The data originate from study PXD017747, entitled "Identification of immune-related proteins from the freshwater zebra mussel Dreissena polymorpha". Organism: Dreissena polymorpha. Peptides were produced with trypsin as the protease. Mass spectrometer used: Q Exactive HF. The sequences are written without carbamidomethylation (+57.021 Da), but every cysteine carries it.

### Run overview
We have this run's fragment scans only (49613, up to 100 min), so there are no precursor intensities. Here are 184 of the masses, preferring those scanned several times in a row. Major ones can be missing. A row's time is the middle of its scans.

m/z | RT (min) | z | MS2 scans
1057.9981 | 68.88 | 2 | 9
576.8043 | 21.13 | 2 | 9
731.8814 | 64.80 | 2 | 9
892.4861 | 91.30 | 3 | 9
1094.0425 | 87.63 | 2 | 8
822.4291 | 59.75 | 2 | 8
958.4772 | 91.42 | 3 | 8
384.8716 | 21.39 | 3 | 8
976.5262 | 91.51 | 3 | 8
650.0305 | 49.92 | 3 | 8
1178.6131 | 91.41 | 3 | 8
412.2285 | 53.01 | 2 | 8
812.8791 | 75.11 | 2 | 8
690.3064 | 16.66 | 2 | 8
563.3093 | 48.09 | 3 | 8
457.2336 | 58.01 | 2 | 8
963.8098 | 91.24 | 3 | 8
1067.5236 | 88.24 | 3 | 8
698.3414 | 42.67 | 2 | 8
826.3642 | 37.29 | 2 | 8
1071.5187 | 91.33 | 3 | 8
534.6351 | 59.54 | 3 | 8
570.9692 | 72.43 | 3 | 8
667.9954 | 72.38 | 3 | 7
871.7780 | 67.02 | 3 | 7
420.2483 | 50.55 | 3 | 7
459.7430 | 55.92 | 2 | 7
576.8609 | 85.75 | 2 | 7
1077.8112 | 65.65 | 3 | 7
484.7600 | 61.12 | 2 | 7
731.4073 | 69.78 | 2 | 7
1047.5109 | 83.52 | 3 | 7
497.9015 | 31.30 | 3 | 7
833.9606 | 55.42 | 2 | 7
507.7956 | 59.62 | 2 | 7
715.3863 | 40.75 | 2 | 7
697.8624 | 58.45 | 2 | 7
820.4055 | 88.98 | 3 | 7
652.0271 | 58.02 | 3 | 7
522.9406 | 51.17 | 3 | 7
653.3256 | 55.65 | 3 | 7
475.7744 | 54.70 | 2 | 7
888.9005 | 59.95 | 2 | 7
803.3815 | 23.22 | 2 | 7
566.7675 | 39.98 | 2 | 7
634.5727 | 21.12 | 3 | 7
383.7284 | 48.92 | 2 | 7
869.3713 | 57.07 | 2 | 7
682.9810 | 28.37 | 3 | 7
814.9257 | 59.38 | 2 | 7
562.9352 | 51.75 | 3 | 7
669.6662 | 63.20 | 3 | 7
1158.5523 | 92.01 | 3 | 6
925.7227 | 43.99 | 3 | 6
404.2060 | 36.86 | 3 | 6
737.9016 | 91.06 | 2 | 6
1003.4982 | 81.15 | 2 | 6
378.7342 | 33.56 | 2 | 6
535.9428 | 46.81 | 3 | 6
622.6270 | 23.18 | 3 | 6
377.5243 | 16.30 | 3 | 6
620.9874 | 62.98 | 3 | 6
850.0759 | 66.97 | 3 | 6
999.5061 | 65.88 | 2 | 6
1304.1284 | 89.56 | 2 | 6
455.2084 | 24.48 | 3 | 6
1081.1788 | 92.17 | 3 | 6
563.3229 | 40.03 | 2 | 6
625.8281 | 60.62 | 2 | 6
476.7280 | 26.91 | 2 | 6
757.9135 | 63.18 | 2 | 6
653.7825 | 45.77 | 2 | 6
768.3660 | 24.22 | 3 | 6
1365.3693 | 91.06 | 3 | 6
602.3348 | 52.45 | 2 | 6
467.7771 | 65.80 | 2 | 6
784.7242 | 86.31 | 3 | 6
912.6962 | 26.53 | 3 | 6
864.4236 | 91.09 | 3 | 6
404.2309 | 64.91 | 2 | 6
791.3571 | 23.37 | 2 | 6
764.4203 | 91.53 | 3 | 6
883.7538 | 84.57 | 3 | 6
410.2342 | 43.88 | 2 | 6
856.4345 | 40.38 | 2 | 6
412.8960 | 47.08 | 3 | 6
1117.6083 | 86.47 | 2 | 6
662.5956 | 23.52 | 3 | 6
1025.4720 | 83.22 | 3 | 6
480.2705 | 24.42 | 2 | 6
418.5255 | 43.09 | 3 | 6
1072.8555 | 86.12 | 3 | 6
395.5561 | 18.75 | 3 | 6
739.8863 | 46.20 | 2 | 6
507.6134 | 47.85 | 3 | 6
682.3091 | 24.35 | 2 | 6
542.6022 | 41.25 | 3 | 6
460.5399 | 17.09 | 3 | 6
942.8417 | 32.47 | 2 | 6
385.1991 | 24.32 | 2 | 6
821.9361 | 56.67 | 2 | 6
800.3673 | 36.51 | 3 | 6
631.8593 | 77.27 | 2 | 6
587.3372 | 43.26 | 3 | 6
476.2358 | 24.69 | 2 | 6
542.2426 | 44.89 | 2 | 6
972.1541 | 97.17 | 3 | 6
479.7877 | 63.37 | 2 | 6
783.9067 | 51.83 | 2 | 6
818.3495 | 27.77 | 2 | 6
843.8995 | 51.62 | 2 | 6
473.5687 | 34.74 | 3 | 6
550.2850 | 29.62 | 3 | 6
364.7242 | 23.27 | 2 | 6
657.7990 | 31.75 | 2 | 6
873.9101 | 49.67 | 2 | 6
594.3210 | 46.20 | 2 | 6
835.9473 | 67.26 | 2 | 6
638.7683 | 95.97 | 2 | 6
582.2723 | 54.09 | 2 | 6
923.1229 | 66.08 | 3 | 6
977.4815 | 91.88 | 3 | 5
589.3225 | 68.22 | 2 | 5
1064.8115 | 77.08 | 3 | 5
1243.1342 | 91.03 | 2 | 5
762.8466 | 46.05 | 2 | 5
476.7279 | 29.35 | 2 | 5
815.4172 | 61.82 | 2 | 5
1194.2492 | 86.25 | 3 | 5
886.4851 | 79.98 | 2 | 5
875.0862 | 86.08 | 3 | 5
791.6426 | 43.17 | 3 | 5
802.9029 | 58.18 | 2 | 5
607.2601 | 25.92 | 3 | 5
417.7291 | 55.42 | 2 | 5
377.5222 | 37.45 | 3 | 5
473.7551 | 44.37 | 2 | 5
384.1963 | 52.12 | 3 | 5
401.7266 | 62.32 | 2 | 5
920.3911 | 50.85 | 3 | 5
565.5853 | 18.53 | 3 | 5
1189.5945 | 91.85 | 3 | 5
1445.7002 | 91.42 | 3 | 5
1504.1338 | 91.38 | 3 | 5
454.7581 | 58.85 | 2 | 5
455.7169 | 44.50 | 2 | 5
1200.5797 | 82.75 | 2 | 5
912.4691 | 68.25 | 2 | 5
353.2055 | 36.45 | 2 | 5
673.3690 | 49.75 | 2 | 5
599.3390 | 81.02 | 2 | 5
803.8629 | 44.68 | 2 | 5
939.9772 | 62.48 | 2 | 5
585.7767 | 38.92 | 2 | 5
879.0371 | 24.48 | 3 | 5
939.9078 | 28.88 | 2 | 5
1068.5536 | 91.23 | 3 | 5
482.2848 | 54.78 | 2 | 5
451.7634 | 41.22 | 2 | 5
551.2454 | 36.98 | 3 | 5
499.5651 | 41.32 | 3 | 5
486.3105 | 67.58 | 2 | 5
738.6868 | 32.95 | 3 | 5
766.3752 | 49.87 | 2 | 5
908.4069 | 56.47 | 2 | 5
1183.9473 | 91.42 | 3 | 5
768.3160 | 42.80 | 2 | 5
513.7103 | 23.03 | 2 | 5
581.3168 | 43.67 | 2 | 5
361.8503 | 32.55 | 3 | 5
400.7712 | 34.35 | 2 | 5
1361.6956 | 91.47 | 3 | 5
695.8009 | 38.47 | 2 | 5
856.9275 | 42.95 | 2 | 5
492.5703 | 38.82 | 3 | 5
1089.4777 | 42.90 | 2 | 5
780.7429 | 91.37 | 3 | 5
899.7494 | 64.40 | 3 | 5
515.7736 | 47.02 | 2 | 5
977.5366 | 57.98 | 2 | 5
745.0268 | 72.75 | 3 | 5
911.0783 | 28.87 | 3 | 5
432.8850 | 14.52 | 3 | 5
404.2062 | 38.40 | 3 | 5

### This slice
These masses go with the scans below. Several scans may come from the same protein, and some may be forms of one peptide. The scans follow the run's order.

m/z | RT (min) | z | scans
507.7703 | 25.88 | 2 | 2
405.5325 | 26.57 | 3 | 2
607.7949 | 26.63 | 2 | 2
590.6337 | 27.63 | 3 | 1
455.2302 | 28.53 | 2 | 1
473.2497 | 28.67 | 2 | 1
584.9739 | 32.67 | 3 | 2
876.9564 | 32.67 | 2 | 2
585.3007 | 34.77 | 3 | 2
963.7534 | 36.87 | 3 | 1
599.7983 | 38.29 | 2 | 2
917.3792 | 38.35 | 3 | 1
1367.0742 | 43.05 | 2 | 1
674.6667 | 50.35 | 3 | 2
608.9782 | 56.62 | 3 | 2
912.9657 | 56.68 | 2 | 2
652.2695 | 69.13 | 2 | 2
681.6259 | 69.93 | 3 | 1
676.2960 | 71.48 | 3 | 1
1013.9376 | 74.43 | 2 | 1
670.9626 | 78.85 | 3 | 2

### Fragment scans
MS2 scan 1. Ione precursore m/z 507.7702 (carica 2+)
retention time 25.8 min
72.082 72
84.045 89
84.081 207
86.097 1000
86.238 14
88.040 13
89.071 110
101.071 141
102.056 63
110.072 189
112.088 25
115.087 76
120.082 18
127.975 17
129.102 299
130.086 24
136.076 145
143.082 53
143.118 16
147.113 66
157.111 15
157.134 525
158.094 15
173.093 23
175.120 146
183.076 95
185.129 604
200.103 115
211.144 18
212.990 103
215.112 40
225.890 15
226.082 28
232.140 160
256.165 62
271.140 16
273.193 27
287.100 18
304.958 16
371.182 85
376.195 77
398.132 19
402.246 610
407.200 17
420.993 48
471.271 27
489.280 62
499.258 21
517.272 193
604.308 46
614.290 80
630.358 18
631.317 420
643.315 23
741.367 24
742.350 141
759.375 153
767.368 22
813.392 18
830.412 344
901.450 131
Labelled peaks: y1 175.120 | y2 232.140 | y4 402.246 | y5 517.272 | y6 631.317 | y7 759.375 | y8 830.412 | y9 901.450 | b2 185.129 | b3 256.165 | y1-NH3 158.094 | y2-NH3 215.112 | y6-NH3 614.290 | y7-NH3 742.350 | y8-NH3 813.392 | y8-NH3++ 407.200 | a2 157.134 | prec-NH3++ 499.258 | internal-AA-CO 115.087 | internal-AA 143.082 | internal-AQ 200.103 | internal-AAQ 271.140 | internal-NN(+0.98)G 287.100 | imm Q-NH3 84.045 | imm L/I 86.097 | imm Q 101.071 | imm R-NH3 112.088
Shortlist:
1. LAAQNN(+0.98)GIGR, probability 0.99
Source protein: Uncharacterized protein (DPMN_117771, A0A9D4JPL9)

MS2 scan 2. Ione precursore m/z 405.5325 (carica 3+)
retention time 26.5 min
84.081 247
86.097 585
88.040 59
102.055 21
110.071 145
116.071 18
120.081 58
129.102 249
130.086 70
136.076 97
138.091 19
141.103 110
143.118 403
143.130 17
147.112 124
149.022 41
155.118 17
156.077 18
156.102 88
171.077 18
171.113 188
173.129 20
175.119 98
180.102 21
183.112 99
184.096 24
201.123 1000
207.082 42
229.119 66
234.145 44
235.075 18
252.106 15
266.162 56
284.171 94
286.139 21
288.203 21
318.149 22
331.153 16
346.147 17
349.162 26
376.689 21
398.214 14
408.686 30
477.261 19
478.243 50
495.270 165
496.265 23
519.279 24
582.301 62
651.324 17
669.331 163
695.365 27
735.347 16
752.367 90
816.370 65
Labelled peaks: y1 147.112 | y2 284.171 | y3 398.214 | y4 495.270 | y5 582.301 | y6 669.331 | y7 816.370 | y7++ 408.686 | b2 229.119 | b3 286.139 | y1-H2O 129.102 | y1-NH3 130.086 | y2-H2O 266.162 | y4-NH3 478.243 | y6-H2O 651.324 | y7-CH4SO 752.367 | y7-CH4SO++ 376.689 | a1 88.040 | a2 201.123 | internal-LG-CO 143.118 | internal-LG 171.113 | internal-M(+15.99)S 235.075 | internal-GIM(+15.99) 318.149 | internal-PNH 349.162 | imm K-NH3 84.081 | imm L/I 86.097 | imm H 110.071
Shortlist:
1. DLGIM(+15.99)SSPNHK, probability 0.99
Source protein: Uncharacterized protein (DPMN_117771, A0A9D4JPL9)

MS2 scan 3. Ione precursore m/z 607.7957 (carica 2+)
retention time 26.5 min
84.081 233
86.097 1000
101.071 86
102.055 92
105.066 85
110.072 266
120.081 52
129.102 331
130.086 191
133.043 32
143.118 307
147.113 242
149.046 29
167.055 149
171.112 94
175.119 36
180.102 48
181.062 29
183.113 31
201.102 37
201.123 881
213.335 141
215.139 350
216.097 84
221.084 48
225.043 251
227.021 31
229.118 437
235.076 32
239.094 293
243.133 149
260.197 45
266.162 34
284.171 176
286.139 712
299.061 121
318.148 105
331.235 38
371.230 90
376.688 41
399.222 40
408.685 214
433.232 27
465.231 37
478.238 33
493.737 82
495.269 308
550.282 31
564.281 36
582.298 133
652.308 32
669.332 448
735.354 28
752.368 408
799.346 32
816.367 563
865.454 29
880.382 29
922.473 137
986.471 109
Same neutral mass as scan 2, in a different charge state and at about the same time. Shared peaks include that scan's b3, y1, y2, y4, y5, y6, y7 and y7++.
Labelled peaks: y1 147.113 | y2 284.171 | y4 495.269 | y5 582.298 | y6 669.332 | y7 816.367 | y7++ 408.685 | y8++ 465.231 | y9 986.471 | y9++ 493.737 | y10++ 550.282 | b2 229.118 | b3 286.139 | b4 399.222 | y1-H2O 129.102 | y1-NH3 130.086 | y2-H2O 266.162 | y4-NH3 478.238 | y6-NH3 652.308 | y7-CH4SO 752.368 | y7-NH3 799.346 | y7-CH4SO++ 376.688 | y8-CH4SO 865.454 | y8-CH4SO++ 433.232 | y9-CH4SO 922.473 | a2 201.123 | a4 371.230 | internal-LG-CO 143.118 | internal-LG 171.112 | internal-M(+15.99)S 235.076 | internal-GIM(+15.99) 318.148 | imm K-NH3 84.081 | imm L/I 86.097 | imm H 110.072
Shortlist:
1. DLGIM(+15.99)SSPNHK, probability 0.99
Source protein: Uncharacterized protein (DPMN_117771, A0A9D4JPL9)

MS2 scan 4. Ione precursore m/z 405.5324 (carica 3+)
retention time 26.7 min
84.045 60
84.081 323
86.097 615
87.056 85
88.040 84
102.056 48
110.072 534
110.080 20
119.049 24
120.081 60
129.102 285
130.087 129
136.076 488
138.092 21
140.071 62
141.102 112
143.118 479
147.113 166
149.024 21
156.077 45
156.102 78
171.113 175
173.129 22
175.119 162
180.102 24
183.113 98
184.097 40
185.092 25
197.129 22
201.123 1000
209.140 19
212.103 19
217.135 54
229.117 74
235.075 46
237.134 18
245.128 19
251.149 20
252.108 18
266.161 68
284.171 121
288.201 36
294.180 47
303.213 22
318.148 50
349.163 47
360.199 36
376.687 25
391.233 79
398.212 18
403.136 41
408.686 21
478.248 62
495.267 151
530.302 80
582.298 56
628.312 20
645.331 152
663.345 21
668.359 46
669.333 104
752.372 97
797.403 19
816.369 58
The same precursor as scan 2 and at about the same time. Recurring here: that scan's y1, y2, y3, y4, y5, y6, y7 and y7++.
Labelled peaks: y1 147.113 | y2 284.171 | y3 398.212 | y4 495.267 | y5 582.298 | y6 669.333 | y7 816.369 | y7++ 408.686 | b2 229.117 | y1-H2O 129.102 | y1-NH3 130.087 | y2-H2O 266.161 | y4-NH3 478.248 | y7-CH4SO 752.372 | y7-CH4SO++ 376.687 | a1 88.040 | a2 201.123 | internal-LG-CO 143.118 | internal-LG 171.113 | internal-SP 185.092 | internal-PN 212.103 | internal-M(+15.99)S 235.075 | internal-NH 252.108 | internal-GIM(+15.99) 318.148 | internal-PNH 349.163 | imm K-NH3 84.081 | imm L/I 86.097 | imm N 87.056 | imm H 110.072
Shortlist:
1. DLGIM(+15.99)SSPNHK, probability 0.99
Source protein: Uncharacterized protein (DPMN_117771, A0A9D4JPL9)

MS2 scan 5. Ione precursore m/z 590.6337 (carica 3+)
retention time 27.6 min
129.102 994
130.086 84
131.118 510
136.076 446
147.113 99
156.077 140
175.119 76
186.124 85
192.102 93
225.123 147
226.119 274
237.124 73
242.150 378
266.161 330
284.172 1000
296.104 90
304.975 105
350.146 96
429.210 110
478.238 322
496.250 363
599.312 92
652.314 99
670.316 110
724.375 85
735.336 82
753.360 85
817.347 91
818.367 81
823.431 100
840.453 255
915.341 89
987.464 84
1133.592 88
Labelled peaks: y1 147.113 | y2 284.172 | y4 496.250 | y6 670.316 | y7 817.347 | y9 987.464 | b2 242.150 | b8 840.453 | y1-H2O 129.102 | y1-NH3 130.086 | y2-H2O 266.161 | y4-H2O 478.238 | b2-NH3 225.123 | b8-NH3 823.431 | internal-PN(+0.98)H 350.146 | internal-ANKD 429.210
Shortlist:
1. IQANKDLGIM(+15.99)SSPN(+0.98)HK, probability 0.99
Source protein: Uncharacterized protein (DPMN_117771, A0A9D4JPL9)

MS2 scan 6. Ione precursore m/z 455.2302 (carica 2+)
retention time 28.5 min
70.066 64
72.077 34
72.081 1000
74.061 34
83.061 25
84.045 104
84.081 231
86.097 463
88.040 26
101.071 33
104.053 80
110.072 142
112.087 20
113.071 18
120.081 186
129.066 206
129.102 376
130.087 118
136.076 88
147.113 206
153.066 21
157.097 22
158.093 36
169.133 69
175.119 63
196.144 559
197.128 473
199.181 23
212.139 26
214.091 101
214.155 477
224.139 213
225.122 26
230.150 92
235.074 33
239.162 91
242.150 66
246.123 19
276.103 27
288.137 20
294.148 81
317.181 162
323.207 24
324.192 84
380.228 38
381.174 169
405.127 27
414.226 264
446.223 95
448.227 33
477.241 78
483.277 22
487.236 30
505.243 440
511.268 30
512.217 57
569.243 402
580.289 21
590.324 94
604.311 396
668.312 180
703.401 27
Labelled peaks: y1 147.113 | y2 294.148 | y3 381.174 | y4 512.217 | y5 569.243 | y6 668.312 | b2 242.150 | y1-H2O 129.102 | y1-NH3 130.087 | y2-CH4SO 230.150 | y3-CH4SO 317.181 | y5-CH4SO 505.243 | y6-CH4SO 604.311 | b2-H2O 224.139 | b2-NH3 225.122 | b3-H2O 323.207 | b3-NH3 324.192 | b4-H2O 380.228 | b5-H2O 511.268 | a1 101.071 | a2 214.155 | prec-H2O++ 446.223 | internal-VG 157.097 | internal-SM(+15.99) 235.074 | internal-GMS 276.103 | internal-VGM 288.137 | imm V 72.081 | imm Q-NH3 84.045 | imm K-NH3 84.081 | imm L/I 86.097 | imm M 104.053
Shortlist:
1. QIVGMSM(+15.99)K, probability 0.99
Source protein: Uncharacterized protein (DPMN_117771, A0A9D4JPL9)

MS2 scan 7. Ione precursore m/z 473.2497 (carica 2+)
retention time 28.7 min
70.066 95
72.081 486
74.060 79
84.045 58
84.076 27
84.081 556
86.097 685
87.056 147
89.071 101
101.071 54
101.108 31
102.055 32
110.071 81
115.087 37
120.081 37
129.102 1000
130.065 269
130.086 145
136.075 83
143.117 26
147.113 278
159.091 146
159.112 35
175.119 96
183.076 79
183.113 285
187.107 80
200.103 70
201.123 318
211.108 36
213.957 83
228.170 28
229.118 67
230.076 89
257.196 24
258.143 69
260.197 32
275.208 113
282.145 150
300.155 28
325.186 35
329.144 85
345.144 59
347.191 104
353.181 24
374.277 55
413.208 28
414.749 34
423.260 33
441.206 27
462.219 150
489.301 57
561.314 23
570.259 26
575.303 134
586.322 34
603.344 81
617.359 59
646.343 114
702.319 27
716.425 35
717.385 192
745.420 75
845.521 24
Labelled peaks: y1 147.113 | y3 347.191 | y4 462.219 | y5 575.303 | y6 646.343 | b2 229.118 | b3 300.155 | y1-H2O 129.102 | y1-NH3 130.086 | y2-H2O 258.143 | b2-H2O 211.108 | b3-H2O 282.145 | b4-H2O 353.181 | a1 102.055 | a2 201.123 | imm V 72.081 | imm E-H2O 84.045 | imm K-NH3 84.081 | imm L/I 86.097 | imm K 101.108
Shortlist:
1. EVAAIDAEK, probability 0.99
Source protein: Uncharacterized protein (DPMN_117771, A0A9D4JPL9)

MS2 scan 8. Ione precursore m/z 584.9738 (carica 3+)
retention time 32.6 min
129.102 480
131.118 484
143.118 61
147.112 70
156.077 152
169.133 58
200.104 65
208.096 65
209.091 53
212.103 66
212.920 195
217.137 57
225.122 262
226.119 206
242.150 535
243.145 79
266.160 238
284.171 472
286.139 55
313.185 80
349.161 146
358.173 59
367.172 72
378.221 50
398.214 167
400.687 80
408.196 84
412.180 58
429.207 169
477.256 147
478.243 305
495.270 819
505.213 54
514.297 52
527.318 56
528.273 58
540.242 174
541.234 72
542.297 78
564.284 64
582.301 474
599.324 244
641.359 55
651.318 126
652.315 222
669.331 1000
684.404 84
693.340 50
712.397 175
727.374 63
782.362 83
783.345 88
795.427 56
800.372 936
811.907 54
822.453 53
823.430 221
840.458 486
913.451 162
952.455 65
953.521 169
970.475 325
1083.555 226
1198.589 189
Relative to scan 5, the neutral mass is about 16.98 Da lighter. The peaks in common include scan 5's b2, b8, y1 and y2. Moved by the same mass: that scan's y7 to 800.372, y9 to 970.475.
Labelled peaks: y1 147.112 | y2 284.171 | y3 398.214 | y4 495.270 | y5 582.301 | y6 669.331 | y7 800.372 | y7++ 400.687 | y8 913.451 | y9 970.475 | y10 1083.555 | y11 1198.589 | b2 242.150 | b3 313.185 | b8 840.458 | y1-H2O 129.102 | y2-H2O 266.160 | y4-H2O 477.256 | y4-NH3 478.243 | y5-H2O 564.284 | y6-H2O 651.318 | y7-H2O 782.362 | y7-NH3 783.345 | y9-H2O 952.455 | y15-NH3++ 811.907 | b2-NH3 225.122 | b8-H2O 822.453 | b8-NH3 823.430 | internal-QA 200.104 | internal-PN 212.103 | internal-NK 243.145 | internal-DLG 286.139 | internal-PNH 349.161 | internal-NKD 358.173 | internal-ANKD 429.207
Shortlist:
1. IQANKDLGIMSSPNHK, probability 0.99
Source protein: Uncharacterized protein (DPMN_117771, A0A9D4JPL9)

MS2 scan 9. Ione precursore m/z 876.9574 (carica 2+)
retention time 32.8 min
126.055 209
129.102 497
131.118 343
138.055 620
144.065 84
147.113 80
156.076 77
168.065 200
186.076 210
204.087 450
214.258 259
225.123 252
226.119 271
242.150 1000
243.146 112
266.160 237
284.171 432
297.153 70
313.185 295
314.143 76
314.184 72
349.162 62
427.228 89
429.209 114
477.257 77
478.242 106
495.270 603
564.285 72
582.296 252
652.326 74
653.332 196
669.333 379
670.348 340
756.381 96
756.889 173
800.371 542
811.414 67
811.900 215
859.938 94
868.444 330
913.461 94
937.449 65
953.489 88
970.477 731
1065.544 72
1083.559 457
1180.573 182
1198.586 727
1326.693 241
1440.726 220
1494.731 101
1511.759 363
Same neutral mass as scan 8, in a different charge state and at about the same time. Recurring here: that scan's y4, y5, y6, y7, y8, y9, y10 and y11.
Labelled peaks: y1 147.113 | y2 284.171 | y4 495.270 | y5 582.296 | y6 669.333 | y7 800.371 | y8 913.461 | y9 970.477 | y10 1083.559 | y11 1198.586 | y12 1326.693 | y13 1440.726 | y14 1511.759 | y14++ 756.381 | b2 242.150 | b3 313.185 | b4 427.228 | b6 670.348 | y1-H2O 129.102 | y2-H2O 266.160 | y4-H2O 477.257 | y4-NH3 478.242 | y5-H2O 564.285 | y10-H2O 1065.544 | y11-H2O 1180.573 | y14-NH3 1494.731 | y15-H2O++ 811.414 | y15-NH3++ 811.900 | b2-NH3 225.123 | b6-NH3 653.332 | prec-NH3++ 868.444 | internal-NK 243.146 | internal-QAN 314.143 | internal-ANK 314.184 | internal-PNH 349.162 | internal-ANKD 429.209 | y14++ M+1 756.889
Shortlist:
1. IQANKDLGIMSSPNHK, probability 0.99
Source protein: Uncharacterized protein (DPMN_117771, A0A9D4JPL9)

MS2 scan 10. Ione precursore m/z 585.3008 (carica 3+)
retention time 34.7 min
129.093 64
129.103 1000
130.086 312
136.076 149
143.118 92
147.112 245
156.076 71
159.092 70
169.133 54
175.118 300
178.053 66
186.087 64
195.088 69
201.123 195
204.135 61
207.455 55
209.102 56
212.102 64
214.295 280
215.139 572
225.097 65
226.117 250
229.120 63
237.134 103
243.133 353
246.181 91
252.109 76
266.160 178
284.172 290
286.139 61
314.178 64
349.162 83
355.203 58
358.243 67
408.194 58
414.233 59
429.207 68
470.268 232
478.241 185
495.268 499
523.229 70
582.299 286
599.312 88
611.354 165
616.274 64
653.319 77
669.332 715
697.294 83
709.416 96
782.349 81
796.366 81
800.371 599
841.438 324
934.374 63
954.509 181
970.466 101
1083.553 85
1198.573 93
Compared with scan 9, the neutral mass is about 0.98 Da heavier. Recurring here: scan 9's y2, y4, y5, y6, y7, y9, y10 and y11. Moved by the same mass: scan 9's b2 to 243.133.
Labelled peaks: y1 147.112 | y2 284.172 | y4 495.268 | y5 582.299 | y6 669.332 | y7 800.371 | y9 970.466 | y10 1083.553 | y11 1198.573 | b2 243.133 | b8 841.438 | b9 954.509 | y1-H2O 129.103 | y1-NH3 130.086 | y2-H2O 266.160 | y4-NH3 478.241 | y7-H2O 782.349 | b6-H2O 653.319 | a2 215.139 | internal-AN 186.087 | internal-PN 212.102 | internal-NH 252.109 | internal-DLG 286.139 | internal-PNH 349.162 | internal-KDLG 414.233 | internal-ANKD 429.207
Shortlist:
1. IQ(+0.98)ANKDLGIMSSPNHK, probability 0.98
Source protein: Uncharacterized protein (DPMN_117771, A0A9D4JPL9)

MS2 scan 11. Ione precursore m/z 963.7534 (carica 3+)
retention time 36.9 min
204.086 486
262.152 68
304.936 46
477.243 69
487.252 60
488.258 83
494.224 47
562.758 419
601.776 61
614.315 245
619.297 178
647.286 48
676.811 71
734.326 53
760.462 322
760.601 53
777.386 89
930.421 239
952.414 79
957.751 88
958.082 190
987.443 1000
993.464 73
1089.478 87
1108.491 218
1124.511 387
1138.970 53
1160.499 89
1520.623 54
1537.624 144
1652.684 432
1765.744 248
Labelled peaks: y2 262.152 | y4 477.243 | y8 930.421 | y9 987.443 | y9++ 494.224 | y10 1124.511 | y10++ 562.758 | y11++ 619.297 | y12++ 676.811 | y13++ 734.326 | b6 614.315 | b7 777.386 | b9 993.464 | b10 1108.491 | b12++ 647.286 | b14 1537.624 | b15 1652.684 | b16 1765.744 | b14-NH3 1520.623 | prec-H2O+++ 957.751 | prec-NH3+++ 958.082
Shortlist:
1. RSGIAEYSEDNAEDDLHGGMQHSQSR, probability 0.99
Source protein: Uncharacterized protein (DPMN_117771, A0A9D4JPL9)

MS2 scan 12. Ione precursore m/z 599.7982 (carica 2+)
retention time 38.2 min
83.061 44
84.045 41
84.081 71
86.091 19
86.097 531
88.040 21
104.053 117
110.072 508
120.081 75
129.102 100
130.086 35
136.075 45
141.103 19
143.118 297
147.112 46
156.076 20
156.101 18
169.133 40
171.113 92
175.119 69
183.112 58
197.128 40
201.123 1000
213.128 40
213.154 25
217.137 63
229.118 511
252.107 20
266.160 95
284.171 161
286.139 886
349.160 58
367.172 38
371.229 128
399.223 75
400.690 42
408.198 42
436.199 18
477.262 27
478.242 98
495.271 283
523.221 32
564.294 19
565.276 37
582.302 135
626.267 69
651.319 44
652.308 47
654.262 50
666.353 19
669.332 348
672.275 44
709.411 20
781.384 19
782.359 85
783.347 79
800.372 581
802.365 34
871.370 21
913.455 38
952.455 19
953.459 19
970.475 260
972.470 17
Against scan 4, the neutral mass is about 15.99 Da lighter. Recurring here: scan 4's b2, y1, y2, y4, y5 and y6. Shifted by that mass, divided by the ion's charge: scan 4's y7 to 800.372, y7++ to 400.690.
Labelled peaks: y1 147.112 | y2 284.171 | y4 495.271 | y5 582.302 | y6 669.332 | y7 800.372 | y7++ 400.690 | y8 913.455 | y9 970.475 | b2 229.118 | b3 286.139 | b4 399.223 | y1-H2O 129.102 | y1-NH3 130.086 | y2-H2O 266.160 | y4-NH3 478.242 | y5-H2O 564.294 | y5-NH3 565.276 | y6-H2O 651.319 | y6-NH3 652.308 | y7-H2O 782.359 | y7-NH3 783.347 | a1 88.040 | a2 201.123 | a4 371.229 | internal-LG-CO 143.118 | internal-LG 171.113 | internal-NH 252.107 | internal-PNH 349.160 | imm K-NH3 84.081 | imm L/I 86.097 | imm M 104.053 | imm H 110.072
Shortlist:
1. DLGIMSSPNHK, probability 0.99
Source protein: Uncharacterized protein (DPMN_117771, A0A9D4JPL9)

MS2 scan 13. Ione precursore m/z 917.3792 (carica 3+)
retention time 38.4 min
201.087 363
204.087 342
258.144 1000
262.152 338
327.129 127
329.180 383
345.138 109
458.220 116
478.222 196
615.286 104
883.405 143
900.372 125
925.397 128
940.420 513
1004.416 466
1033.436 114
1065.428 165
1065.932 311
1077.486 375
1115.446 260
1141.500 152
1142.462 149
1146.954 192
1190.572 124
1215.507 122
Labelled peaks: y2 262.152 | y4 478.222 | y5 615.286 | y9 1004.416 | y10 1141.500 | y19++ 1065.428 | y20++ 1146.954 | b3 258.144 | b4 329.180 | b5 458.220 | y8-CH4SO 883.405 | y9-CH4SO 940.420 | y10-CH4SO 1077.486 | y11-CH4SO 1190.572 | internal-AE 201.087 | y19++ M+1 1065.932
Shortlist:
1. SGIAEYSEDNAEDDLHGGM(+15.99)QHSQ(+0.98)SR, probability 0.85
Source protein: Uncharacterized protein (DPMN_117771, A0A9D4JPL9)

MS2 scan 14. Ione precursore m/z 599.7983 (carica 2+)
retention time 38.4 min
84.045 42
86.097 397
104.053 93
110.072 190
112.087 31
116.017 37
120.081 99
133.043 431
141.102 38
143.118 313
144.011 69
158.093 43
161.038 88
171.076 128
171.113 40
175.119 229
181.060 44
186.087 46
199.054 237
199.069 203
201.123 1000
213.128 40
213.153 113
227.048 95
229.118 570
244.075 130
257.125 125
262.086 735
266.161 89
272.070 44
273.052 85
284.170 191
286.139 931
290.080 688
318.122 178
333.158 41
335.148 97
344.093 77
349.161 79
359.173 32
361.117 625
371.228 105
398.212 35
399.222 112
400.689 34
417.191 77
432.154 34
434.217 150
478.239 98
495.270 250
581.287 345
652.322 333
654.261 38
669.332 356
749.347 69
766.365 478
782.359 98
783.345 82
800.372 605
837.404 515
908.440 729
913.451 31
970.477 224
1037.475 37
Same precursor as scan 12 and at about the same time. The peaks in common include scan 12's b4, y2, y4, y6, y7, y7++, y8 and y9.
Labelled peaks: y2 284.170 | y3 398.212 | y4 495.270 | y6 669.332 | y7 800.372 | y7++ 400.689 | y8 913.451 | y9 970.477 | b2 229.118 | b3 286.139 | b4 399.222 | y2-H2O 266.161 | y4-NH3 478.239 | y7-H2O 782.359 | y7-NH3 783.345 | a2 201.123 | a4 371.228 | internal-PNH 349.161 | imm L/I 86.097 | imm M 104.053 | imm H 110.072
Shortlist:
1. DLGIMSSPNHK, probability 0.99
Source protein: Uncharacterized protein (DPMN_117771, A0A9D4JPL9)
Apparently also in the isolation window: CEAANAFVCR, charge 2, m/z 599.26; its peaks: y1 175.119 | b2 290.080 | y2 335.148 | b3 361.117 | b4 432.154 | y3 434.217 | y4 581.287 | y5 652.322 | y6 766.365 | y7 837.404 | y8 908.440

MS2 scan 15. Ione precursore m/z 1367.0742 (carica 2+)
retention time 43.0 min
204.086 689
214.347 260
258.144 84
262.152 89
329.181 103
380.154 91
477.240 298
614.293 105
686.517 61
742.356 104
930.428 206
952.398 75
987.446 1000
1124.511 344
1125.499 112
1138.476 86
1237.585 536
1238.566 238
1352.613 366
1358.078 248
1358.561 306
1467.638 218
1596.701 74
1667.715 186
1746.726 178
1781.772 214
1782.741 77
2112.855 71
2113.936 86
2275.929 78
Compared with scan 11, the neutral mass is about 156.10 Da lighter. Recurring here: scan 11's y2, y4, y8, y9 and y10. Shifted by that mass: scan 11's b10 to 952.398 (b9 here).
Labelled peaks: y2 262.152 | y4 477.240 | y5 614.293 | y6 742.356 | y8 930.428 | y9 987.446 | y10 1124.511 | y11 1237.585 | y12 1352.613 | y13 1467.638 | y14 1596.701 | y15 1667.715 | y16 1781.772 | y19 2112.855 | y20 2275.929 | y20++ 1138.476 | b3 258.144 | b4 329.181 | b9 952.398 | b16 1746.726 | prec-H2O++ 1358.078 | prec-NH3++ 1358.561
Shortlist:
1. SGIAEYSEDNAEDDLHGGMQHSQSR, probability 0.99
Source protein: Uncharacterized protein (DPMN_117771, A0A9D4JPL9)

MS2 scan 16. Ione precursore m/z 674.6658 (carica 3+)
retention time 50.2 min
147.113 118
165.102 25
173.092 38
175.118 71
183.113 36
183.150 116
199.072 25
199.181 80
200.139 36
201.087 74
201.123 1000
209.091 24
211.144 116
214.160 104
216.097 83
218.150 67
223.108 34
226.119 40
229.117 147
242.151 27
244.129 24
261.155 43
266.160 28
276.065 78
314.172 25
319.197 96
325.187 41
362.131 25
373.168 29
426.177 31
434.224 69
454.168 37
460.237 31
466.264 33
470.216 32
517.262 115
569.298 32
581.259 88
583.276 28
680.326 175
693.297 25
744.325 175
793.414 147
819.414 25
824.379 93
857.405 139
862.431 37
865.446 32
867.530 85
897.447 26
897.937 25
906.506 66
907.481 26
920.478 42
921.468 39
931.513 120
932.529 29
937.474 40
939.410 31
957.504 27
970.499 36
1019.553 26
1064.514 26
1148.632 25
Labelled peaks: y1 147.113 | y2 218.150 | y3 319.197 | y4 434.224 | y5 581.259 | y6 744.325 | y7 857.405 | y8 970.499 | y15++ 897.447 | b2 229.117 | b8 939.410 | b8++ 470.216 | y2-H2O 200.139 | y5-CH4SO 517.262 | y6-CH4SO 680.326 | y7-CH4SO 793.414 | y15-CH4SO++ 865.446 | a2 201.123 | internal-TA 173.092 | internal-HK 266.160 | internal-DSNH 454.168
Shortlist:
1. DLDSNHKELLLYM(+15.99)DTAK, probability 0.99
Source protein: Uncharacterized protein (DPMN_117771, A0A9D4JPL9)

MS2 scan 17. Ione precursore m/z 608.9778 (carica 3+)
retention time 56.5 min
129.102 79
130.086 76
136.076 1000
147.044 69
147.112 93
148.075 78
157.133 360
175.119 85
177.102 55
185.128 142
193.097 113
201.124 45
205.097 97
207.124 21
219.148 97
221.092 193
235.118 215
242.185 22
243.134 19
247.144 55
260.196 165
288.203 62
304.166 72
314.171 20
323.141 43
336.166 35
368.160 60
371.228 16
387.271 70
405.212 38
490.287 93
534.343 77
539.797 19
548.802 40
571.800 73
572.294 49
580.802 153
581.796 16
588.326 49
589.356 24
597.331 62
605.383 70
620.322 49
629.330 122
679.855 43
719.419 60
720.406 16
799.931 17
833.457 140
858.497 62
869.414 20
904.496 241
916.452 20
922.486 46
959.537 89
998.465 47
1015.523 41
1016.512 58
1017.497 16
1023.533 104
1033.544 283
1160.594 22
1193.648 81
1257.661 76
Labelled peaks: y1 147.112 | y2 260.196 | y4 490.287 | y5 589.356 | y8 922.486 | y9 1023.533 | y10 1160.594 | y10++ 580.802 | y11 1257.661 | y11++ 629.330 | y12++ 679.855 | b2 221.092 | b3 368.160 | y1-H2O 129.102 | y1-NH3 130.086 | y2-H2O 242.185 | y3-H2O 371.228 | y8-CH4SO 858.497 | y9-CH4SO 959.537 | y10-CH4SO++ 548.802 | y10-H2O++ 571.800 | y10-NH3++ 572.294 | y11-CH4SO 1193.648 | y11-CH4SO++ 597.331 | y11-H2O++ 620.322 | a2 193.097 | internal-GF-CO 177.102 | internal-VT 201.124 | internal-GF 205.097 | internal-PH-CO 207.124 | internal-FV-CO 219.148 | internal-PH 235.118 | internal-EL 243.134 | internal-FV 247.144 | internal-GFV 304.166 | internal-TPH 336.166 | internal-GFVT 405.212 | imm Y 136.076
Shortlist:
1. YGFVTPHTSM(+15.99)VVTELK, probability 0.99
Source protein: Uncharacterized protein (DPMN_117771, A0A9D4JPL9)
Apparently also in the isolation window: AIEANNAFVIR, charge 2, m/z 609.34; its peaks: y1 175.119 | b2 185.128 | y2 288.203 | b3 314.171 | y3 387.271 | y4 534.343 | y6 719.419 | y7 833.457 | y8 904.496 | y9 1033.544

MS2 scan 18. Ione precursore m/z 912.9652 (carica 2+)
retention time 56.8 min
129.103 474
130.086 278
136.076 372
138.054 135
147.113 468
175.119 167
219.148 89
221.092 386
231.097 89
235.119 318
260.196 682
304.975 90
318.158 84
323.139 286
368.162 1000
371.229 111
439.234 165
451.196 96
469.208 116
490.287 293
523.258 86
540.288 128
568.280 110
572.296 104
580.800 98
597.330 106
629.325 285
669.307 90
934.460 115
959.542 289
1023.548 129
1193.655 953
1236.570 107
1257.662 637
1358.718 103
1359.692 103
The same neutral mass as scan 17, at another charge and at about the same time. The peaks in common include scan 17's b3, y1, y2, y4, y9, y10++, y11 and y11++.
Labelled peaks: y1 147.113 | y2 260.196 | y4 490.287 | y9 1023.548 | y10++ 580.800 | y11 1257.662 | y11++ 629.325 | y12 1358.718 | b2 221.092 | b3 368.162 | b5 568.280 | b11 1236.570 | y1-H2O 129.103 | y1-NH3 130.086 | y3-H2O 371.229 | y9-CH4SO 959.542 | y10-NH3++ 572.296 | y11-CH4SO 1193.655 | y11-CH4SO++ 597.330 | internal-TE 231.097 | internal-PH 235.119 | internal-PHTSM(+15.99)V 669.307 | imm Y 136.076
Shortlist:
1. YGFVTPHTSM(+15.99)VVTELK, probability 0.99
Source protein: Uncharacterized protein (DPMN_117771, A0A9D4JPL9)

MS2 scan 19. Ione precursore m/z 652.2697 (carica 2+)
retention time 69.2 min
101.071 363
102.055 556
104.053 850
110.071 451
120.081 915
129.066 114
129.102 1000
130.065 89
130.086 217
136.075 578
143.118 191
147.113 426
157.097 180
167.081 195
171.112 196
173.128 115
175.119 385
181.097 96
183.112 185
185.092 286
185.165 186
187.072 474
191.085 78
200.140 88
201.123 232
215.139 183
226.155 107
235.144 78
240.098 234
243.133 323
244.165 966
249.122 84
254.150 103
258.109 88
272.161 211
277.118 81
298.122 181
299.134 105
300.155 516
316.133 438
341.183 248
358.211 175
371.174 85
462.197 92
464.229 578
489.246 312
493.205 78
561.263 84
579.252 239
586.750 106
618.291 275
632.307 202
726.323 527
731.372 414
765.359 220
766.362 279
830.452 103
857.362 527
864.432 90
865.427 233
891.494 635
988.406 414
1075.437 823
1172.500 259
Labelled peaks: y1 175.119 | y4 464.229 | y5 579.252 | y6 726.323 | y7 857.362 | y8 988.406 | y9 1075.437 | y10 1172.500 | y10++ 586.750 | b3 316.133 | b3-H2O 298.122 | imm M 104.053 | imm F 120.081
Shortlist:
1. MPSMMFDSMAR, probability 0.99
Source protein: Uncharacterized protein (DPMN_117771, A0A9D4JPL9)

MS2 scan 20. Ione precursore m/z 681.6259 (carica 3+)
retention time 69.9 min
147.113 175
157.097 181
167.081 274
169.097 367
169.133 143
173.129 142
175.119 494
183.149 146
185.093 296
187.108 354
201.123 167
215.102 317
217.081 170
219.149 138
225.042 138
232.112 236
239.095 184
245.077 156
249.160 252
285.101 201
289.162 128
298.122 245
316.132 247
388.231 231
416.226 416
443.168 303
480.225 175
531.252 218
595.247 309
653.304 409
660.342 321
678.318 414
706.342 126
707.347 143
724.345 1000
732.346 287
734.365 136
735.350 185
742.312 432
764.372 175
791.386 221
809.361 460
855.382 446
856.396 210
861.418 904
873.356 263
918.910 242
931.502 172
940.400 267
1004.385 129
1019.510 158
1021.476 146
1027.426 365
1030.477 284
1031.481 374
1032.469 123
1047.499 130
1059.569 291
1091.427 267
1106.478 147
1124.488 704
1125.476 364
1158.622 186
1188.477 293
Labelled peaks: y1 175.119 | y4 480.225 | y5 595.247 | y6 742.312 | y7 873.356 | y8 1004.385 | y9 1091.427 | y10 1188.477 | b2 285.101 | b4 443.168 | b6 653.304 | b7 724.345 | b8 855.382 | y4-CH4SO 416.226 | y5-CH4SO 531.252 | y6-CH4SO 678.318 | y7-CH4SO 809.361 | y8-CH4SO 940.400 | y9-CH4SO 1027.426 | y10-CH4SO 1124.488 | b7-CH4SO 660.342 | b8-CH4SO 791.386 | internal-MPS-H2O 298.122 | internal-MPS 316.132
Shortlist:
1. HM(+15.99)ASPLAMPSMMFDSM(+15.99)AR, probability 0.99
Source protein: Uncharacterized protein (DPMN_117771, A0A9D4JPL9)

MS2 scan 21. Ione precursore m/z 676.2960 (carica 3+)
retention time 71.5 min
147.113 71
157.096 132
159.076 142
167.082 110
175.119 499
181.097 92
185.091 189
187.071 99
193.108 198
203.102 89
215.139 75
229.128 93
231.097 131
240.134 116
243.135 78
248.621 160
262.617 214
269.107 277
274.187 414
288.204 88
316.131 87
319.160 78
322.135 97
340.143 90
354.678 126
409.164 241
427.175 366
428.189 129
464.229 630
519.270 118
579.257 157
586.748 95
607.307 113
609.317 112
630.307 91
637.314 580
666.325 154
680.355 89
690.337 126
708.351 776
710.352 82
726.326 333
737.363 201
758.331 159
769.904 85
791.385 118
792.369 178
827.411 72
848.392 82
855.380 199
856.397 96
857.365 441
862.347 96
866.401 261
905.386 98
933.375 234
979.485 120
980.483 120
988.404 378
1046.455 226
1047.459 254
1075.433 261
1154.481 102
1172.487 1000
Relative to scan 20, the neutral mass is about 15.99 Da lighter. Shared peaks include scan 20's b8 and y1. Shifted by that mass: that scan's b2 to 269.107, b4 to 427.175, b6 to 637.314, b7 to 708.351, y4 to 464.229.
Labelled peaks: y1 175.119 | y4 464.229 | y5 579.257 | y6 726.326 | y7 857.365 | y8 988.404 | y9 1075.433 | y10 1172.487 | y10++ 586.748 | b2 269.107 | b3 340.143 | b4 427.175 | b5++ 262.617 | b6 637.314 | b6++ 319.160 | b7 708.351 | b7++ 354.678 | b8 855.380 | y2-NH3 229.128 | y10-H2O 1154.481 | b3-H2O 322.135 | b4-H2O 409.164 | b7-H2O 690.337 | b8-CH4SO 791.385 | a6 609.317 | a7 680.355 | internal-SP-CO 157.096 | internal-AS 159.076 | internal-SP-H2O 167.082 | internal-SP 185.091 | internal-AM(+15.99)P 316.131
Shortlist:
1. HMASPLAM(+15.99)PSMMFDSMAR, probability 0.99
Source protein: Uncharacterized protein (DPMN_117771, A0A9D4JPL9)

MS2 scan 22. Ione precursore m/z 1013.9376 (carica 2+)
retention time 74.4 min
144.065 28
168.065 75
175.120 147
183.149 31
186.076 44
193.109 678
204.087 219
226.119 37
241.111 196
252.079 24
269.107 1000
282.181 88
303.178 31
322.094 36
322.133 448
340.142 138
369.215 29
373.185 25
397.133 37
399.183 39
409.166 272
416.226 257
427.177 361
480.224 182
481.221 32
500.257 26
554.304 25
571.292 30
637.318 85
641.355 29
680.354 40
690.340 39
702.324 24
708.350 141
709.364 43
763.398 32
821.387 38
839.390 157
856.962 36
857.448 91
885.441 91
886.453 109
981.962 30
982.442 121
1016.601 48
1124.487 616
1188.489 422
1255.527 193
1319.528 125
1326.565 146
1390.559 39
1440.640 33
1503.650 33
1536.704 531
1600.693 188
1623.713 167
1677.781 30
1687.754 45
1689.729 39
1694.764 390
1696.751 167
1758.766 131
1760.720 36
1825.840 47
Same neutral mass as scan 21, at another charge, but 3 min later. A modification may sit on another residue here, which would move the fragments between the two sites. Shared peaks include that scan's b2, b3, b4, b6, b7 and y1.
Labelled peaks: y1 175.120 | y4 480.224 | y10 1188.489 | y11 1319.528 | y12 1390.559 | y13 1503.650 | y14 1600.693 | y16 1758.766 | b2 269.107 | b3 340.142 | b4 427.177 | b6 637.318 | b7 708.350 | b8 839.390 | y4-CH4SO 416.226 | y10-CH4SO 1124.487 | y11-CH4SO 1255.527 | y12-CH4SO 1326.565 | y14-CH4SO 1536.704 | y16-CH4SO 1694.764 | b3-H2O 322.133 | b4-H2O 409.166 | b7-H2O 690.340 | b8-H2O 821.387 | a2 241.111 | a4 399.183 | a7 680.354 | internal-PLA 282.181 | internal-ASPL 369.215
Shortlist:
1. HMASPLAMPSMMFDSM(+15.99)AR, probability 0.90
Source protein: Uncharacterized protein (DPMN_117771, A0A9D4JPL9)

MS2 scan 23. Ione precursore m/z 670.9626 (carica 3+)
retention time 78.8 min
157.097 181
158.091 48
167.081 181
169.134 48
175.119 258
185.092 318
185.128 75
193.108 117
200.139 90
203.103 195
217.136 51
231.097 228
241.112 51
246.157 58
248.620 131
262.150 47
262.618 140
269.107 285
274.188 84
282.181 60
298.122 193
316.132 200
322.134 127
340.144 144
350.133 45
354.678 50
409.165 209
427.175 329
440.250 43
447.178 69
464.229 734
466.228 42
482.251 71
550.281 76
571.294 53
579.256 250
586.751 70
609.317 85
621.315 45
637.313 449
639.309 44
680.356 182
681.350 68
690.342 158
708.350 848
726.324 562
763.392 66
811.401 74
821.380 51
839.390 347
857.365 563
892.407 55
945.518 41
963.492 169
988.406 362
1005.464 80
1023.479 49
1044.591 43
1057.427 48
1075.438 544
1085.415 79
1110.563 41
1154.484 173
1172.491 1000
Relative to scan 22, this peptide measures about 15.99 Da lighter. Shared peaks include that scan's b2, b3, b4, b6, b7, b8 and y1. Moved by the same mass: scan 22's y4 to 464.229, y10 to 1172.491.
Labelled peaks: y1 175.119 | y2 246.157 | y4 464.229 | y5 579.256 | y6 726.324 | y7 857.365 | y8 988.406 | y9 1075.438 | y10 1172.491 | y10++ 586.751 | b2 269.107 | b3 340.144 | b4 427.175 | b5++ 262.618 | b6 637.313 | b7 708.350 | b7++ 354.678 | b8 839.390 | b10 1023.479 | y1-NH3 158.091 | y9-H2O 1057.427 | y10-H2O 1154.484 | b3-H2O 322.134 | b4-H2O 409.165 | b7-H2O 690.342 | b8-H2O 821.380 | b10-H2O 1005.464 | a2 241.112 | a6 609.317 | a7 680.356 | a8 811.401 | internal-SP-CO 157.097 | internal-SP-H2O 167.081 | internal-SP 185.092 | internal-LA 185.128 | internal-PLA 282.181 | internal-MPS-H2O 298.122 | internal-MPS 316.132 | internal-FDS 350.133
Shortlist:
1. HMASPLAMPSMMFDSMAR, probability 0.99
Source protein: Uncharacterized protein (DPMN_117771, A0A9D4JPL9)

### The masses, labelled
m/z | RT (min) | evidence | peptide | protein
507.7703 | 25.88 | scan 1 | LAAQNN(+0.98)GIGR | Uncharacterized protein (A0A9D4JPL9)
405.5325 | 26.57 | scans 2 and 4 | DLGIM(+15.99)SSPNHK | Uncharacterized protein (A0A9D4JPL9)
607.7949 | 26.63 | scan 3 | DLGIM(+15.99)SSPNHK | Uncharacterized protein (A0A9D4JPL9)
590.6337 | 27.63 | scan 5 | IQANKDLGIM(+15.99)SSPN(+0.98)HK | Uncharacterized protein (A0A9D4JPL9)
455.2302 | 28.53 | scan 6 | QIVGMSM(+15.99)K | Uncharacterized protein (A0A9D4JPL9)
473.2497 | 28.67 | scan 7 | EVAAIDAEK | Uncharacterized protein (A0A9D4JPL9)
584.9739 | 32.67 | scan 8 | IQANKDLGIMSSPNHK | Uncharacterized protein (A0A9D4JPL9)
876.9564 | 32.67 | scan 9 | IQANKDLGIMSSPNHK | Uncharacterized protein (A0A9D4JPL9)
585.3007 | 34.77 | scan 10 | IQ(+0.98)ANKDLGIMSSPNHK | Uncharacterized protein (A0A9D4JPL9)
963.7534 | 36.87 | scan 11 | RSGIAEYSEDNAEDDLHGGMQHSQSR | Uncharacterized protein (A0A9D4JPL9)
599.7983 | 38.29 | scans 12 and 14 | DLGIMSSPNHK | Uncharacterized protein (A0A9D4JPL9)
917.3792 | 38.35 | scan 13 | SGIAEYSEDNAEDDLHGGM(+15.99)QHSQ(+0.98)SR | Uncharacterized protein (A0A9D4JPL9)
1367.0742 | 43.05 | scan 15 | SGIAEYSEDNAEDDLHGGMQHSQSR | Uncharacterized protein (A0A9D4JPL9)
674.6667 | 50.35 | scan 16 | DLDSNHKELLLYM(+15.99)DTAK | Uncharacterized protein (A0A9D4JPL9)
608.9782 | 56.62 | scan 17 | YGFVTPHTSM(+15.99)VVTELK | Uncharacterized protein (A0A9D4JPL9)
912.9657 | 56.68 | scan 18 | YGFVTPHTSM(+15.99)VVTELK | Uncharacterized protein (A0A9D4JPL9)
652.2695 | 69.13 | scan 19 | MPSMMFDSMAR | Uncharacterized protein (A0A9D4JPL9)
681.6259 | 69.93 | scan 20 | HM(+15.99)ASPLAMPSMMFDSM(+15.99)AR | Uncharacterized protein (A0A9D4JPL9)
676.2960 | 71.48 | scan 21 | HMASPLAM(+15.99)PSMMFDSMAR | Uncharacterized protein (A0A9D4JPL9)
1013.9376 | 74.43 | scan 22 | HMASPLAMPSMMFDSM(+15.99)AR | Uncharacterized protein (A0A9D4JPL9)
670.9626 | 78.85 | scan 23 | HMASPLAMPSMMFDSMAR | Uncharacterized protein (A0A9D4JPL9)

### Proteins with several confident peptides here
- Scans 1, 2, 3, 4, 5, 6, 7, 8, 9, 10, 11, 12, 13, 14, 15, 16, 17, 18, 19, 20, 21, 22 and 23: 11 peptides of Uncharacterized protein (DPMN_117771, A0A9D4JPL9). These scans cover residues 427-436, 564-572, 579-602, 604-647, 651-666 and 723-739 of its 884 residues.